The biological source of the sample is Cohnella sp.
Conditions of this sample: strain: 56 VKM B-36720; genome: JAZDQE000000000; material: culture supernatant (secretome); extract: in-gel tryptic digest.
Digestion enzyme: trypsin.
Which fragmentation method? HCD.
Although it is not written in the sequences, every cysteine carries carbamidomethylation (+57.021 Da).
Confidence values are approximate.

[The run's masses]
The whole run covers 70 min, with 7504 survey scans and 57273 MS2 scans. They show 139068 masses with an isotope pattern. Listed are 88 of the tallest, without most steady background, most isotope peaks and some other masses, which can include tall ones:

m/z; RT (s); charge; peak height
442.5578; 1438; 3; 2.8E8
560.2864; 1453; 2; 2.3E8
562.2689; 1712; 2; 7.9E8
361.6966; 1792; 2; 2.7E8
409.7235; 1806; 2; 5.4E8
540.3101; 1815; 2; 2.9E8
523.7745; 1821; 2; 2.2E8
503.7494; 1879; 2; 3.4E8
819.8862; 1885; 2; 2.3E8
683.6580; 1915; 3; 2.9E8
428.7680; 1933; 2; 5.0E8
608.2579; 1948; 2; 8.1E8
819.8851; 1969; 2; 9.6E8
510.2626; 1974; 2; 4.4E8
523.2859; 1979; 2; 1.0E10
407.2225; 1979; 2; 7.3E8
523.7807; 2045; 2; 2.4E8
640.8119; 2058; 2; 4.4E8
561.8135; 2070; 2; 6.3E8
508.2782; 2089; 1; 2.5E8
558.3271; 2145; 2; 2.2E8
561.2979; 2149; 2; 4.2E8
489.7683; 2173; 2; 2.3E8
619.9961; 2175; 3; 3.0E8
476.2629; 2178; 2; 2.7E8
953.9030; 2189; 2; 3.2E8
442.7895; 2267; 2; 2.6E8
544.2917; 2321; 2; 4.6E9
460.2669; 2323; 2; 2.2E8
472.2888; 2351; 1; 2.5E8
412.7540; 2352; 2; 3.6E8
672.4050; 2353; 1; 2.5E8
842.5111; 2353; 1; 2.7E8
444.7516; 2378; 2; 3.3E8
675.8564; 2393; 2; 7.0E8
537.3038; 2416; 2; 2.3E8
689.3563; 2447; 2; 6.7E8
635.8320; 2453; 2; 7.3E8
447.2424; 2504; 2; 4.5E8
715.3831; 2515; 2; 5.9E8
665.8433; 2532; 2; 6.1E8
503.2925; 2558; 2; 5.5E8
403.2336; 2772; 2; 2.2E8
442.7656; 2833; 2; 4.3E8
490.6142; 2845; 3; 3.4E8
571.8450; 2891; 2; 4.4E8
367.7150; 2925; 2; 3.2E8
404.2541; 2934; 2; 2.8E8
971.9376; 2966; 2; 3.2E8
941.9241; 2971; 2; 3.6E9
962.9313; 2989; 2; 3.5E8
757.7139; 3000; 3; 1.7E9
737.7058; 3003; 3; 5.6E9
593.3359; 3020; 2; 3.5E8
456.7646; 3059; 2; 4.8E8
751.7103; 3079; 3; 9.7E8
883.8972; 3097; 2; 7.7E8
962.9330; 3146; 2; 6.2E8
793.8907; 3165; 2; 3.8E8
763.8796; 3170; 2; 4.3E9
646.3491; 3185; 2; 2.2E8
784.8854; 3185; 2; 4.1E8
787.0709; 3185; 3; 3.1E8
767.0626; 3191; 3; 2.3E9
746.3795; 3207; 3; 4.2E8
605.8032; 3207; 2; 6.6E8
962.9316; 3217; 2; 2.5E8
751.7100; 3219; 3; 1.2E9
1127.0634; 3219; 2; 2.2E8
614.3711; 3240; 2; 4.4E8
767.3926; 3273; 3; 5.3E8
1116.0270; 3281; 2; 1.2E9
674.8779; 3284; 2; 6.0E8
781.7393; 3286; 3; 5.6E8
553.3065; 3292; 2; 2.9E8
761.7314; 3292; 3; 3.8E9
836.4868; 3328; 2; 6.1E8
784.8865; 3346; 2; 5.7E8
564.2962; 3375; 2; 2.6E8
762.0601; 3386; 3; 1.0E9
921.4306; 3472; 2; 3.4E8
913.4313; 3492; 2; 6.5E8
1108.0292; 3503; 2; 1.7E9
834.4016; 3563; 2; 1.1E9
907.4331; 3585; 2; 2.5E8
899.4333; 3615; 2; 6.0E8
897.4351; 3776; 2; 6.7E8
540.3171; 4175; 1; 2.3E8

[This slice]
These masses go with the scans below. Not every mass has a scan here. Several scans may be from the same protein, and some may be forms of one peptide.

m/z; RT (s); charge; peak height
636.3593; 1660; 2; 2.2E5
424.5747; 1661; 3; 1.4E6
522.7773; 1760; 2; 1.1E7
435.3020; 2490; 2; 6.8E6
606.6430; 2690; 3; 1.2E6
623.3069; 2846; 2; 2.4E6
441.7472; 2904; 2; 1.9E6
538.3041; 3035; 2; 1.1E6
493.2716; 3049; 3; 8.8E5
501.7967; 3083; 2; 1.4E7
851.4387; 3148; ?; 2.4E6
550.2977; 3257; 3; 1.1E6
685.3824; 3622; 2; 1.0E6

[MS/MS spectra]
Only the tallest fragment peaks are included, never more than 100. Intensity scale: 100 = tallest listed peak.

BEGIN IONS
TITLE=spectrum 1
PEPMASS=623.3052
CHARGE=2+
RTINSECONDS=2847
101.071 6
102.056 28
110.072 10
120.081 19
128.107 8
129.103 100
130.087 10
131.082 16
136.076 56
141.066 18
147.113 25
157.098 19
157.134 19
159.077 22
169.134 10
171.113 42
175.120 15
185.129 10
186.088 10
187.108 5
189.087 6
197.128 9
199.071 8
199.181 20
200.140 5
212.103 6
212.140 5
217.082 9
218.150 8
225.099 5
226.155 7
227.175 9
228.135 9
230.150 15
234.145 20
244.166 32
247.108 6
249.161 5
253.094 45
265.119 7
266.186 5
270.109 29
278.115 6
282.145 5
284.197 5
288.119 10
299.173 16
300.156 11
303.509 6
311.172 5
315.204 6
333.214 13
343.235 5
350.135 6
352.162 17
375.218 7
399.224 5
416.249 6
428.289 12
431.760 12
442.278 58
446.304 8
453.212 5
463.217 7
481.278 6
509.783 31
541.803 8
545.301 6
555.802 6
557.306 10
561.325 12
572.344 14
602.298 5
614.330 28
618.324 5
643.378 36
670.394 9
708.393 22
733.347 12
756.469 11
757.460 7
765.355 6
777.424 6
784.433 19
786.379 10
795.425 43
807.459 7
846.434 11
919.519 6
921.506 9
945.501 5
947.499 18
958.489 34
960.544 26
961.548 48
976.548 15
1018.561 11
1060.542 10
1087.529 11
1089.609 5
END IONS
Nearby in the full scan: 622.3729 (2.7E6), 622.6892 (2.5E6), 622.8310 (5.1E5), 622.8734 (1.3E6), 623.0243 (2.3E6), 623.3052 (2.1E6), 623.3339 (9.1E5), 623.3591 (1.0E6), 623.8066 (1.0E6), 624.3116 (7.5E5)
First choice: ASEYSFDIVSK
Assignment confidence: 0.99
Could also be: n/a
Source protein: Nucleotide-binding protein KB449_14280 (KB449_14280, A0ABT6TH32, Cohnella hashimotonis)
Assignments: y1+ +K = 147.11; y2+ +S = 234.15; y3+ +V = 333.21; y5+ +DI = 561.33; y6+ +F = 708.39; y7+ +S = 795.43; y8+ +Y = 958.49; y9+ +E = 1087.53; b2+ +AS = 159.08; b3+ +E = 288.12; y1-H2O+ = 129.10; y1-NH3+ = 130.09; y3-H2O+ = 315.20; y4-H2O+ = 428.29; b2-H2O+ = 141.07; b3-H2O+ = 270.11; a2+ = 131.08; internal-SFD = 350.14; internal-SFDI = 463.22; imm(E) = 102.06; imm(F) = 120.08; imm(Y) = 136.08

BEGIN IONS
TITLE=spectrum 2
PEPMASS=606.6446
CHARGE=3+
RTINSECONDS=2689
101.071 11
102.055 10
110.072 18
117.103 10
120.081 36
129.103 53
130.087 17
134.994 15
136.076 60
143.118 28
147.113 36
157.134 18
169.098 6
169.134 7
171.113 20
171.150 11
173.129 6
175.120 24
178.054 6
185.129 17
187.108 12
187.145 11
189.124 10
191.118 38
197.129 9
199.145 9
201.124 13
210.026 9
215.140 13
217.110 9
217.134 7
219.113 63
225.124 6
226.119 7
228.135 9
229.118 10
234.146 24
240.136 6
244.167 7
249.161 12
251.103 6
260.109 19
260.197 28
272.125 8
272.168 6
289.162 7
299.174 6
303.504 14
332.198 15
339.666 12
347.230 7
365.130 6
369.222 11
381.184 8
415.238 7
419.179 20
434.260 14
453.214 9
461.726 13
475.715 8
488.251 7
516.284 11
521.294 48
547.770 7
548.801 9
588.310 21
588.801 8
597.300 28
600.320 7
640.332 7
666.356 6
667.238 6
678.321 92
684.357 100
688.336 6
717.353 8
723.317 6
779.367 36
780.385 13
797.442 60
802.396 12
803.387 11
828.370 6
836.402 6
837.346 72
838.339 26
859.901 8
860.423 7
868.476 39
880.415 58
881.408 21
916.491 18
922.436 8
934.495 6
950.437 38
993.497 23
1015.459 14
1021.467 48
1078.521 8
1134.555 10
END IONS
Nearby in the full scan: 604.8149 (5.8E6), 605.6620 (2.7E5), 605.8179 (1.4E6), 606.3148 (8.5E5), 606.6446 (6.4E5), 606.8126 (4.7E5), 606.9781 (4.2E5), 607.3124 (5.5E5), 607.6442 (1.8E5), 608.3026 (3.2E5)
First choice: AVQHGNDDLALYSSLSK
Assignment confidence: 0.99
Could also be: n/a
Source protein: S-layer homology domain-containing protein (KB449_32355, A0ABT6TS52, Cohnella hashimotonis)
Assignments: y1+ +K = 147.11; y2+ +S = 234.15; y3+ +L = 347.23; y4+ +S = 434.26; y5+ +S = 521.29; y6+ +Y = 684.36; y7+ +L = 797.44; y8+ +A = 868.48; y10++ +DL = 548.80; b2+ +AV = 171.11; b3+ +Q = 299.17; b8+ = 837.35; b8++ = 419.18; b9+ +L = 950.44; b9++ = 475.72; b10+ +A = 1021.47; b11+ +L = 1134.56; b16++ = 836.40; y1-H2O+ = 129.10; y1-NH3+ = 130.09; y6-H2O+ = 666.36; y11-H2O++ = 597.30; a2+ = 143.12; a9+ = 922.44; imm(Q) = 101.07; imm(H) = 110.07; imm(Y) = 136.08

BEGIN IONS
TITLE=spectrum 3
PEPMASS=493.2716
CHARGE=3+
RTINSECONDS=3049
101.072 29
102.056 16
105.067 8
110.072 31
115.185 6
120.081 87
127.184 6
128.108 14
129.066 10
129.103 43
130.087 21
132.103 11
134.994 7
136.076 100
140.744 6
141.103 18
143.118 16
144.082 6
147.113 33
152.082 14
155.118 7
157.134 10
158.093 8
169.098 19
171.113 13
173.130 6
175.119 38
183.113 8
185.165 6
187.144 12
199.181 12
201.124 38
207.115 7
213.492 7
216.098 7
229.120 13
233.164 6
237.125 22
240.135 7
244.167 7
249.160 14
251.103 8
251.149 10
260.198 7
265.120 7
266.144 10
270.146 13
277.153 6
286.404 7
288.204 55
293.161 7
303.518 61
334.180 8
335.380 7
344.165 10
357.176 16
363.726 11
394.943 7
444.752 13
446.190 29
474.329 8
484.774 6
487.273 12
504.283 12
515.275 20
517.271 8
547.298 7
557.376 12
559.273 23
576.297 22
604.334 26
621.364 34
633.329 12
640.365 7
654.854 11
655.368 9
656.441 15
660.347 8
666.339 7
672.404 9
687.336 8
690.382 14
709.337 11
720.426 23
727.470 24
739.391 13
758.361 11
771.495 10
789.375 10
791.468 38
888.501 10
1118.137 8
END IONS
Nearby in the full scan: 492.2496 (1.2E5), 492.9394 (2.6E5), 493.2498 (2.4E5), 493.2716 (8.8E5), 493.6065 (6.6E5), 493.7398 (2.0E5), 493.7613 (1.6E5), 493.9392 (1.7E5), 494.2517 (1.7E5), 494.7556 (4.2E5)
First choice: SKDDLQAIM(ox)SLLK
Assignment confidence: 0.98
Could also be: n/a
Source protein: Nucleotide-binding protein KB449_14280 (KB449_14280, A0ABT6TH32, Cohnella hashimotonis)
Assignments: y1+ +K = 147.11; y2+ +L = 260.20; y3++ +L = 187.14; y6+ +IM(ox)S = 720.43; y7+ +A = 791.47; b4+ = 446.19; b5+ +L = 559.27; b6+ +Q = 687.34; b6++ = 344.17; b7+ +A = 758.36; b12++ = 666.34; y1-H2O+ = 129.10; y1-NH3+ = 130.09; y7-CH4SO+ = 727.47; precursor-H2O+++ = 487.27; imm(Q) = 101.07

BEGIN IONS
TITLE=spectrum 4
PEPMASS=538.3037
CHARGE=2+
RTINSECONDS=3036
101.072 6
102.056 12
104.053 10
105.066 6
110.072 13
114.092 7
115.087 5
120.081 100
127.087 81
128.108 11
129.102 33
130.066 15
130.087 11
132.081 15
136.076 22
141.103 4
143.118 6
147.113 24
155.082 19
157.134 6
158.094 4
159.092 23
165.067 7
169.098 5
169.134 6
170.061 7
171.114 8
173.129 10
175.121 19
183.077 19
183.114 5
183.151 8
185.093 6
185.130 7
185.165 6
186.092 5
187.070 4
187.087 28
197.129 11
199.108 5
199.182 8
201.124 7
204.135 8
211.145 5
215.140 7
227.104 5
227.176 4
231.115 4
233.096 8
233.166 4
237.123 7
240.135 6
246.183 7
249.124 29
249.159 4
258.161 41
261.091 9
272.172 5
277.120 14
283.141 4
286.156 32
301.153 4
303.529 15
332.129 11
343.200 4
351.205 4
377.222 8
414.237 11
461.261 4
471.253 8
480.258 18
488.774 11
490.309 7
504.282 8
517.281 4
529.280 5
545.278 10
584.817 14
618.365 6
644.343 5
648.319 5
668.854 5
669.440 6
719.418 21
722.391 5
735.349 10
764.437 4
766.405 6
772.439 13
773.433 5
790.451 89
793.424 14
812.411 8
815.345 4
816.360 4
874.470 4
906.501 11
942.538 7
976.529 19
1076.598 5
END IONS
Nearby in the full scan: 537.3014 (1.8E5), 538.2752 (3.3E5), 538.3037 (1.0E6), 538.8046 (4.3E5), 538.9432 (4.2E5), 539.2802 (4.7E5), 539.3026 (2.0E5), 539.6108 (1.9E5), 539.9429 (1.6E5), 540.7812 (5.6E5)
First choice: VWATQLMVK
Assignment confidence: 0.99
Could also be: n/a
Source protein: S-layer homology domain-containing protein (KB449_32355, A0ABT6TS52, Cohnella hashimotonis)
Assignments: y1+ +K = 147.11; y2+ +V = 246.18; y3+ +M = 377.22; y4+ +L = 490.31; y5+ +Q = 618.37; y6+ +T = 719.42; y7+ +A = 790.45; y8+ +W = 976.53; y8++ = 488.77; b2+ +VW = 286.16; y1-H2O+ = 129.10; y1-NH3+ = 130.09; y6-H2O++ = 351.21; y7-H2O+ = 772.44; y7-NH3+ = 773.43; y8-NH3++ = 480.26; b7-H2O+ = 812.41; a2+ = 258.16; internal-ATQ-H2O = 283.14; internal-ATQ = 301.15; internal-TQL = 343.20; internal-ATQL = 414.24; imm(Q) = 101.07; imm(M) = 104.05; imm(W) = 159.09

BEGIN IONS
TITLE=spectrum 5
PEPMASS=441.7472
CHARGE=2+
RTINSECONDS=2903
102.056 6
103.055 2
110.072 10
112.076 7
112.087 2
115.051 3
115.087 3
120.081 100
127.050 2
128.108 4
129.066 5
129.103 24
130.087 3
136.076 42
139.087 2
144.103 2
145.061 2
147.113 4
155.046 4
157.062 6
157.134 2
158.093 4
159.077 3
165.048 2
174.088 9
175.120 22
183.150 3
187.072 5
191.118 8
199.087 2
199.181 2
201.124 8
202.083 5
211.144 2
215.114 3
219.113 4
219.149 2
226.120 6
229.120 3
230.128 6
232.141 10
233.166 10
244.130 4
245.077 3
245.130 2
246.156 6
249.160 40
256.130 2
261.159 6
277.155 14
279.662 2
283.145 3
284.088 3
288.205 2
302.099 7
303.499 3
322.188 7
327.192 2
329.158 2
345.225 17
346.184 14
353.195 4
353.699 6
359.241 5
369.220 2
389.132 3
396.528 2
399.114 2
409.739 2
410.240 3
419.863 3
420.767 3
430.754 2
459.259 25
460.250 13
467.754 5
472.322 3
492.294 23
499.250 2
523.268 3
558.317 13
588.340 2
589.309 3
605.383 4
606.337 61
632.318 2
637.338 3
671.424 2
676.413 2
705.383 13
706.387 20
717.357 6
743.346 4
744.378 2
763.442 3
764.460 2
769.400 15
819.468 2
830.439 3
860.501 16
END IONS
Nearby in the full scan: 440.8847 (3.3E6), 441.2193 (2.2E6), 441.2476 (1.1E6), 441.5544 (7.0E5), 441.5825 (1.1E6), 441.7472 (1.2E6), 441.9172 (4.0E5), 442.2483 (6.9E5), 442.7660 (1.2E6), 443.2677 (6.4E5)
First choice: LYFAGVGR
Assignment confidence: 0.70
Could also be: another sequence or form 0.30
Source protein: DUF1861 family protein (KB449_24390, A0ABT6TMN4, Cohnella hashimotonis), if the peptide is right
Assignments: y1+ +R = 175.12; y2+ +G = 232.14; y6+ = 606.34; y7+ +Y = 769.40; b2+ +LY = 277.16; y1-NH3+ = 158.09; y2-NH3+ = 215.11; y6-NH3+ = 589.31; a2+ = 249.16; internal-AG = 129.07; internal-FA-CO = 191.12; internal-FA = 219.11; imm(R-NH3) = 112.09; imm(F) = 120.08; imm(Y) = 136.08

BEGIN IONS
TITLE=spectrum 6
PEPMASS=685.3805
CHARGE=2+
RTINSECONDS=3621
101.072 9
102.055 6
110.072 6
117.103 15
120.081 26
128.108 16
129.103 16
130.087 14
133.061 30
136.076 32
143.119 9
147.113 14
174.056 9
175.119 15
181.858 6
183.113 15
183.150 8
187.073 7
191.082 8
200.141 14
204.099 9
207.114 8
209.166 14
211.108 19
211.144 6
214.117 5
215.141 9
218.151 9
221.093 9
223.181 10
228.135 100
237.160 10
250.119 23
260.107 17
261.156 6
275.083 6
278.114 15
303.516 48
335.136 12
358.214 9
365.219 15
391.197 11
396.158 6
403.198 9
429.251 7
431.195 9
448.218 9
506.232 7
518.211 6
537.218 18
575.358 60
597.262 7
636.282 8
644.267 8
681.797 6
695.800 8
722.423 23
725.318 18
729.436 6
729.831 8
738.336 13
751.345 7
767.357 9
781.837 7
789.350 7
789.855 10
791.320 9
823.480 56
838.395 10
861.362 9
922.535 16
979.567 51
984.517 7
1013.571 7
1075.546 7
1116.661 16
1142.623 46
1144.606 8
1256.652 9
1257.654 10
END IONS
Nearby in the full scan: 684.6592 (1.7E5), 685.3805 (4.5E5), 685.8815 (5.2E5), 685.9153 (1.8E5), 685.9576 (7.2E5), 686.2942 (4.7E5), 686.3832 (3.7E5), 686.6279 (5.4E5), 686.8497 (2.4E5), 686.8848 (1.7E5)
First choice: INYGVTFPLFAK
Assignment confidence: 0.99
Could also be: n/a
Source protein: Glutathione peroxidase (KB449_10580, A0ABT6TEZ1, Cohnella hashimotonis)
Assignments: y1+ +K = 147.11; y2+ +A = 218.15; y3+ +F = 365.22; y5+ +PL = 575.36; y6+ +F = 722.42; y7+ +T = 823.48; y8+ +V = 922.54; y9+ +G = 979.57; y10+ +Y = 1142.62; y11+ +N = 1256.65; b2+ +IN = 228.14; b3+ +Y = 391.20; b4+ +G = 448.22; y1-H2O+ = 129.10; y1-NH3+ = 130.09; b2-NH3+ = 211.11; b4-NH3+ = 431.20; a2+ = 200.14; internal-PL-CO = 183.15; internal-PL = 211.14; internal-YG = 221.09; internal-NY-CO = 250.12; internal-NY = 278.11; internal-NYG = 335.14; internal-FPL = 358.21; internal-PLFA = 429.25; imm(F) = 120.08; imm(Y) = 136.08; y11+ M+1 = 1257.65

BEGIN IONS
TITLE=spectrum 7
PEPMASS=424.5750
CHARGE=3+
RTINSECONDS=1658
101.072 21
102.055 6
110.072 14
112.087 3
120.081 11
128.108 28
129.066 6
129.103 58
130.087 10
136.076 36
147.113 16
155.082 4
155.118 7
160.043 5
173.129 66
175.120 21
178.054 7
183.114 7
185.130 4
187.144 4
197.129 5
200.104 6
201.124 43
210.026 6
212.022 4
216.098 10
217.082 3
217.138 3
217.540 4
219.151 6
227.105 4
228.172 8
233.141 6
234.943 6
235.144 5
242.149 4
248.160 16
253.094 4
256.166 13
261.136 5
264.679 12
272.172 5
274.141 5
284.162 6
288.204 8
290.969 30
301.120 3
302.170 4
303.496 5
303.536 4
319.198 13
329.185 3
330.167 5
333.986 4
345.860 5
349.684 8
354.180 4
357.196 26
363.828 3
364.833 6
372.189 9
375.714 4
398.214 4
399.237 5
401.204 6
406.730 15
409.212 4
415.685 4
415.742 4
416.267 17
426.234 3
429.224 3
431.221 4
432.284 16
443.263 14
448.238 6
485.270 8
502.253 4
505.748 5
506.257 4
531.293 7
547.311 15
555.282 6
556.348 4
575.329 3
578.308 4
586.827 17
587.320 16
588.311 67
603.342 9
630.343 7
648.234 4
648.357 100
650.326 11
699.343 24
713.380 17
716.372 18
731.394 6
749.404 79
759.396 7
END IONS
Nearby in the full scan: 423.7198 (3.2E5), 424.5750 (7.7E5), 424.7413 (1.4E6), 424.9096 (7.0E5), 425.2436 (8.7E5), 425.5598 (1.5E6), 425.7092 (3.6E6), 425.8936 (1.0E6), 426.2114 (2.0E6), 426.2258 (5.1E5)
First choice: VKSQIQGDQLR
Assignment confidence: 0.99
Could also be: n/a
Source protein: Nucleotide-binding protein KB449_14280 (KB449_14280, A0ABT6TH32, Cohnella hashimotonis)
Assignments: y1+ +R = 175.12; y2+ +L = 288.20; y3+ +Q = 416.27; y4+ +D = 531.29; y5+ +G = 588.31; y6+ +Q = 716.37; y10++ = 586.83; b2+ +VK = 228.17; b4+ +SQ = 443.26; b5+ +I = 556.35; y3-NH3+ = 399.24; y6-NH3+ = 699.34; y6-H2O++ = 349.68; y10-NH3++ = 578.31; b4-NH3+ = 426.23; imm(Q) = 101.07; imm(R-NH3) = 112.09

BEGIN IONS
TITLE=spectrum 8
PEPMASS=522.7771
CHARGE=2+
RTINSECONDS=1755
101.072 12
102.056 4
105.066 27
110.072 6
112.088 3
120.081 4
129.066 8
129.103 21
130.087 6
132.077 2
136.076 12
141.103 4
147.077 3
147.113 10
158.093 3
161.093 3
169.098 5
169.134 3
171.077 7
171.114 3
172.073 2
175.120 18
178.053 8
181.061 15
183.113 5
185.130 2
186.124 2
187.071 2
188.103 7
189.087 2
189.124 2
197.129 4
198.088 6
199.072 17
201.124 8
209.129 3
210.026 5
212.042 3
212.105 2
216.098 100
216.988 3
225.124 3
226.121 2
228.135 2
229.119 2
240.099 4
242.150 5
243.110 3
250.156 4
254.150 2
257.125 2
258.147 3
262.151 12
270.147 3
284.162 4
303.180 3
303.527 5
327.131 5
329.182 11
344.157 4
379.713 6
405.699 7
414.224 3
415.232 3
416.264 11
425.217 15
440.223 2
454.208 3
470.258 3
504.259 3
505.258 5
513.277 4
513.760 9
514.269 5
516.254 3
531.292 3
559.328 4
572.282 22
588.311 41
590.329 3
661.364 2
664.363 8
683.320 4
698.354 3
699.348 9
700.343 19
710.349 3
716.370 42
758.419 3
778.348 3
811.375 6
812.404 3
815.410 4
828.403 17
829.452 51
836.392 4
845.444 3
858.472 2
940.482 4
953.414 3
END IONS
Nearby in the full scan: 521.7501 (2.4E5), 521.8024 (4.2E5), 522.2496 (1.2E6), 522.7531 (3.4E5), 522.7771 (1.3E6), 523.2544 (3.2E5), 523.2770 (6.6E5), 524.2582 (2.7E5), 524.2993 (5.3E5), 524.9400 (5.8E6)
Compared with scan 7, the neutral mass is about 227.16 Da lighter. Shared peaks include that scan's y1+, y3+, y4+, y5+ and y6+. Shifted by that mass: scan 7's b4+ to 216.10 (b2+ here), b5+ to 329.18 (b3+ here).
First choice: SQIQGDQLR
Assignment confidence: 0.99
Could also be: n/a
Source protein: Nucleotide-binding protein KB449_14280 (KB449_14280, A0ABT6TH32, Cohnella hashimotonis)
Assignments: y1+ +R = 175.12; y3+ +QL = 416.26; y4+ +D = 531.29; y5+ +G = 588.31; y6+ +Q = 716.37; y7+ +I = 829.45; y7++ = 415.23; b2+ +SQ = 216.10; b3+ +I = 329.18; b5+ +QG = 514.27; y1-NH3+ = 158.09; y4-H2O+ = 513.28; y6-H2O+ = 698.35; y6-NH3+ = 699.35; y8-NH3+ = 940.48; y8-H2O++ = 470.26; b2-H2O+ = 198.09; b2-NH3+ = 199.07; a2+ = 188.10; internal-QI = 242.15; imm(Q) = 101.07; imm(R-NH3) = 112.09

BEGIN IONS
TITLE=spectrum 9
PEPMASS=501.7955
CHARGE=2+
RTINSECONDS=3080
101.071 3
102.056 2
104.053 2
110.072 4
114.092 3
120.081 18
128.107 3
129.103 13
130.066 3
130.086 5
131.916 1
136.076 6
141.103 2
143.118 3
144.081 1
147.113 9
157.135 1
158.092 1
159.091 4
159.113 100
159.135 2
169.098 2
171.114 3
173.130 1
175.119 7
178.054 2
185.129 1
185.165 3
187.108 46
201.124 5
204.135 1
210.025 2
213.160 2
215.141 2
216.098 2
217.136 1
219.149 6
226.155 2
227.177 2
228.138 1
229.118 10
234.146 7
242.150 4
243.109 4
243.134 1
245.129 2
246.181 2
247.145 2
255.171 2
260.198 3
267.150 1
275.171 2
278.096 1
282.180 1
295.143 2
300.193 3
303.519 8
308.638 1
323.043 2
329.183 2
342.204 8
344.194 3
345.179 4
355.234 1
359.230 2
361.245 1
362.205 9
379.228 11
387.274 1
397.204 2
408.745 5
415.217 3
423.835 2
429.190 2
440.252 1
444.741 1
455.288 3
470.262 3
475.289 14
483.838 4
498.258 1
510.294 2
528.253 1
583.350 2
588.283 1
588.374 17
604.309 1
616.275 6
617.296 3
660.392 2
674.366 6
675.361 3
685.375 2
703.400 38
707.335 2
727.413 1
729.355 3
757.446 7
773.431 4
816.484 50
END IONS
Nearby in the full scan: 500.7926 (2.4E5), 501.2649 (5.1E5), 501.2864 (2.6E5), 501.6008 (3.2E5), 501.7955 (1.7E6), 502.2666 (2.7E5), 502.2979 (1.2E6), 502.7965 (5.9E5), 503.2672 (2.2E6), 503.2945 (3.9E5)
First choice: SVIDILQSK
Assignment confidence: 0.99
Could also be: n/a
Source protein: Nucleotide-binding protein KB449_14280 (KB449_14280, A0ABT6TH32, Cohnella hashimotonis)
Assignments: y1+ +K = 147.11; y2+ +S = 234.15; y3+ +Q = 362.21; y4+ +L = 475.29; y5+ +I = 588.37; y6+ +D = 703.40; y7+ +I = 816.48; y7++ = 408.75; b2+ +SV = 187.11; b3+ +I = 300.19; b4+ +D = 415.22; y1-H2O+ = 129.10; y1-NH3+ = 130.09; y3-H2O+ = 344.19; y3-NH3+ = 345.18; b2-H2O+ = 169.10; b3-H2O+ = 282.18; b5-H2O+ = 510.29; a2+ = 159.11; internal-VI-CO = 185.17; internal-ID-CO = 201.12; internal-VI = 213.16; internal-QS = 216.10; internal-IL = 227.18; internal-ID = 229.12; internal-LQ = 242.15; internal-LQS = 329.18; internal-IDI = 342.20; internal-ILQ = 355.23; internal-IDIL = 455.29; internal-DILQ = 470.26; imm(Q) = 101.07

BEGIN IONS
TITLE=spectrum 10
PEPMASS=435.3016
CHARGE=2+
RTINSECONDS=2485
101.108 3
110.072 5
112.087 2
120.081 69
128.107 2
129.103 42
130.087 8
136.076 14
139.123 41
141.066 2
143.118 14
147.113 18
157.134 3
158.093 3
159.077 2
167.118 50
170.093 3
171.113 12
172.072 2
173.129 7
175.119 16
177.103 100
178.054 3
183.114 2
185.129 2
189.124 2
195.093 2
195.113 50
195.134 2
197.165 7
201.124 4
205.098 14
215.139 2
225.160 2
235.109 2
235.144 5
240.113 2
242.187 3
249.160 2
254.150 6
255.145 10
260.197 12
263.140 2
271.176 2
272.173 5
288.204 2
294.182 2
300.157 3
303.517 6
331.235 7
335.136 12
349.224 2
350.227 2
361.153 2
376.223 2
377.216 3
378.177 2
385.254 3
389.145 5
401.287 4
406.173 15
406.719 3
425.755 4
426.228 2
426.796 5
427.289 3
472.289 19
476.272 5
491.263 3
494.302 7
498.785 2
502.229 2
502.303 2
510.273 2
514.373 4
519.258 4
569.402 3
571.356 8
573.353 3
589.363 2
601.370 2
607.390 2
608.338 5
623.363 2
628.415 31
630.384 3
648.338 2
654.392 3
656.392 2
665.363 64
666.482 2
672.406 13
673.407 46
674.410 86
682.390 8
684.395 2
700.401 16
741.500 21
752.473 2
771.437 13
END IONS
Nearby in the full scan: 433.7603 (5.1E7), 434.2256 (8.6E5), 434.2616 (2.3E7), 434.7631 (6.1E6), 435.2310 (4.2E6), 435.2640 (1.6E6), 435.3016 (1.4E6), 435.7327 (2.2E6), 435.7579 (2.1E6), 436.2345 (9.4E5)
First choice: KINILIR
Assignment confidence: 0.90
Could also be: n/a
Source protein: Nucleotide-binding protein KB449_14280 (KB449_14280, A0ABT6TH32, Cohnella hashimotonis)
Assignments: y1+ +R = 175.12; y2+ +I = 288.20; y3+ +L = 401.29; y4+ +I = 514.37; y5+ +N = 628.42; y6+ +I = 741.50; b2+ +KI = 242.19; y1-NH3+ = 158.09; y2-NH3+ = 271.18; b2-NH3+ = 225.16; a1+ = 101.11; imm(R-NH3) = 112.09

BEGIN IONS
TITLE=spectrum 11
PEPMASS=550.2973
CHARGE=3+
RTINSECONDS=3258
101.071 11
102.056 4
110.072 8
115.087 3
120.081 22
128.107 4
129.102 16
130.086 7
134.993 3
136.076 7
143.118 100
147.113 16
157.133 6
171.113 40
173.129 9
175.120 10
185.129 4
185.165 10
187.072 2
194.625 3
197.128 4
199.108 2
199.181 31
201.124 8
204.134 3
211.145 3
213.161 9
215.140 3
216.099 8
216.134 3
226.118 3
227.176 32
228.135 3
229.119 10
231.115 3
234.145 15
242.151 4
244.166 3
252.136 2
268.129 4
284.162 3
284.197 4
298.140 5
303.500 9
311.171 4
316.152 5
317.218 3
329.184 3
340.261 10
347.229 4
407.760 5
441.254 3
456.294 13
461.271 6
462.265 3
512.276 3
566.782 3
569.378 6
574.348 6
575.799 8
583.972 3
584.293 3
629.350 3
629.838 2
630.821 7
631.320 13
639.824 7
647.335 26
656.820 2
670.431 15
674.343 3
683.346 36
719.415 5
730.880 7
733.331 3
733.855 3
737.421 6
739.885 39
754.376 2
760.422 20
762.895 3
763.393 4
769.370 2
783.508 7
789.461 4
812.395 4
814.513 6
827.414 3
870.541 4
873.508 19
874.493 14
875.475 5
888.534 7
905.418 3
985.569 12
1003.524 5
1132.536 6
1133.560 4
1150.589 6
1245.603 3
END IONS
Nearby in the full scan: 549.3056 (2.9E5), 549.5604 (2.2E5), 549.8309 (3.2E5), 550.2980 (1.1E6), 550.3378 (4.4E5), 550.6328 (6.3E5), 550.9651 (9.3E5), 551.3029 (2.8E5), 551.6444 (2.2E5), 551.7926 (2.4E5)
First choice: AVLSQFEHYINLSK
Assignment confidence: 0.99
Could also be: n/a
Source protein: Lon protease (lon, A0ABT6TDE1, Cohnella hashimotonis)
Assignments: y1+ +K = 147.11; y2+ +S = 234.15; y3+ +L = 347.23; y4+ +N = 461.27; y6+ +YI = 737.42; y8+ +EH = 1003.52; y9+ +F = 1150.59; y9++ = 575.80; y10++ +Q = 639.82; y11++ +S = 683.35; y12++ +L = 739.89; b2+ +AV = 171.11; b3+ +L = 284.20; y1-H2O+ = 129.10; y1-NH3+ = 130.09; y2-H2O+ = 216.13; y6-H2O+ = 719.42; y9-NH3+ = 1133.56; y10-H2O++ = 630.82; y10-NH3++ = 631.32; y11-H2O++ = 674.34; y12-H2O++ = 730.88; a2+ = 143.12; internal-LS-CO = 173.13; internal-VL-CO = 185.17; internal-LS = 201.12; internal-VL = 213.16; internal-SQ = 216.10; internal-IN = 228.14; internal-LSQ-H2O = 311.17; internal-LSQ = 329.18; imm(Q) = 101.07; imm(E) = 102.06; imm(H) = 110.07; imm(F) = 120.08; imm(Y) = 136.08

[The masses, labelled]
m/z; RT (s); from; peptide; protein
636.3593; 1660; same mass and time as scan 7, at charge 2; VKSQIQGDQLR; Nucleotide-binding protein KB449_14280 (A0ABT6TH32)
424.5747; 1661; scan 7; VKSQIQGDQLR; Nucleotide-binding protein KB449_14280 (A0ABT6TH32)
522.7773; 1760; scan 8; SQIQGDQLR; Nucleotide-binding protein KB449_14280 (A0ABT6TH32)
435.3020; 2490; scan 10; KINILIR; Nucleotide-binding protein KB449_14280 (A0ABT6TH32)
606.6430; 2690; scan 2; AVQHGNDDLALYSSLSK; S-layer homology domain-containing protein (A0ABT6TS52)
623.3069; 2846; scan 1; ASEYSFDIVSK; Nucleotide-binding protein KB449_14280 (A0ABT6TH32)
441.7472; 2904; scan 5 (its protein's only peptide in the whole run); LYFAGVGR (uncertain); DUF1861 family protein (A0ABT6TMN4), if the peptide is right (rests on one peptide)
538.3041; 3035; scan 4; VWATQLMVK; S-layer homology domain-containing protein (A0ABT6TS52)
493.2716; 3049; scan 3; SKDDLQAIM(ox)SLLK; Nucleotide-binding protein KB449_14280 (A0ABT6TH32)
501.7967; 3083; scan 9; SVIDILQSK; Nucleotide-binding protein KB449_14280 (A0ABT6TH32)
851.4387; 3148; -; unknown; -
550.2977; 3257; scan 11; AVLSQFEHYINLSK; lon
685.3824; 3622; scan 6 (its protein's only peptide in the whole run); INYGVTFPLFAK; Glutathione peroxidase (A0ABT6TEZ1) (rests on one peptide)

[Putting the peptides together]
- Scans 1, 3, 7, 8, 9 and 10: 6 peptides of Nucleotide-binding protein KB449_14280 (KB449_14280, A0ABT6TH32, Cohnella hashimotonis). These scans cover residues 2-12, 61-69, 110-116, 122-132 and 137-149 of its 163 residues.
- Scans 2 and 4: 2 peptides of S-layer homology domain-containing protein (KB449_32355, A0ABT6TS52, Cohnella hashimotonis). These scans cover residues 134-159 of its 615 residues.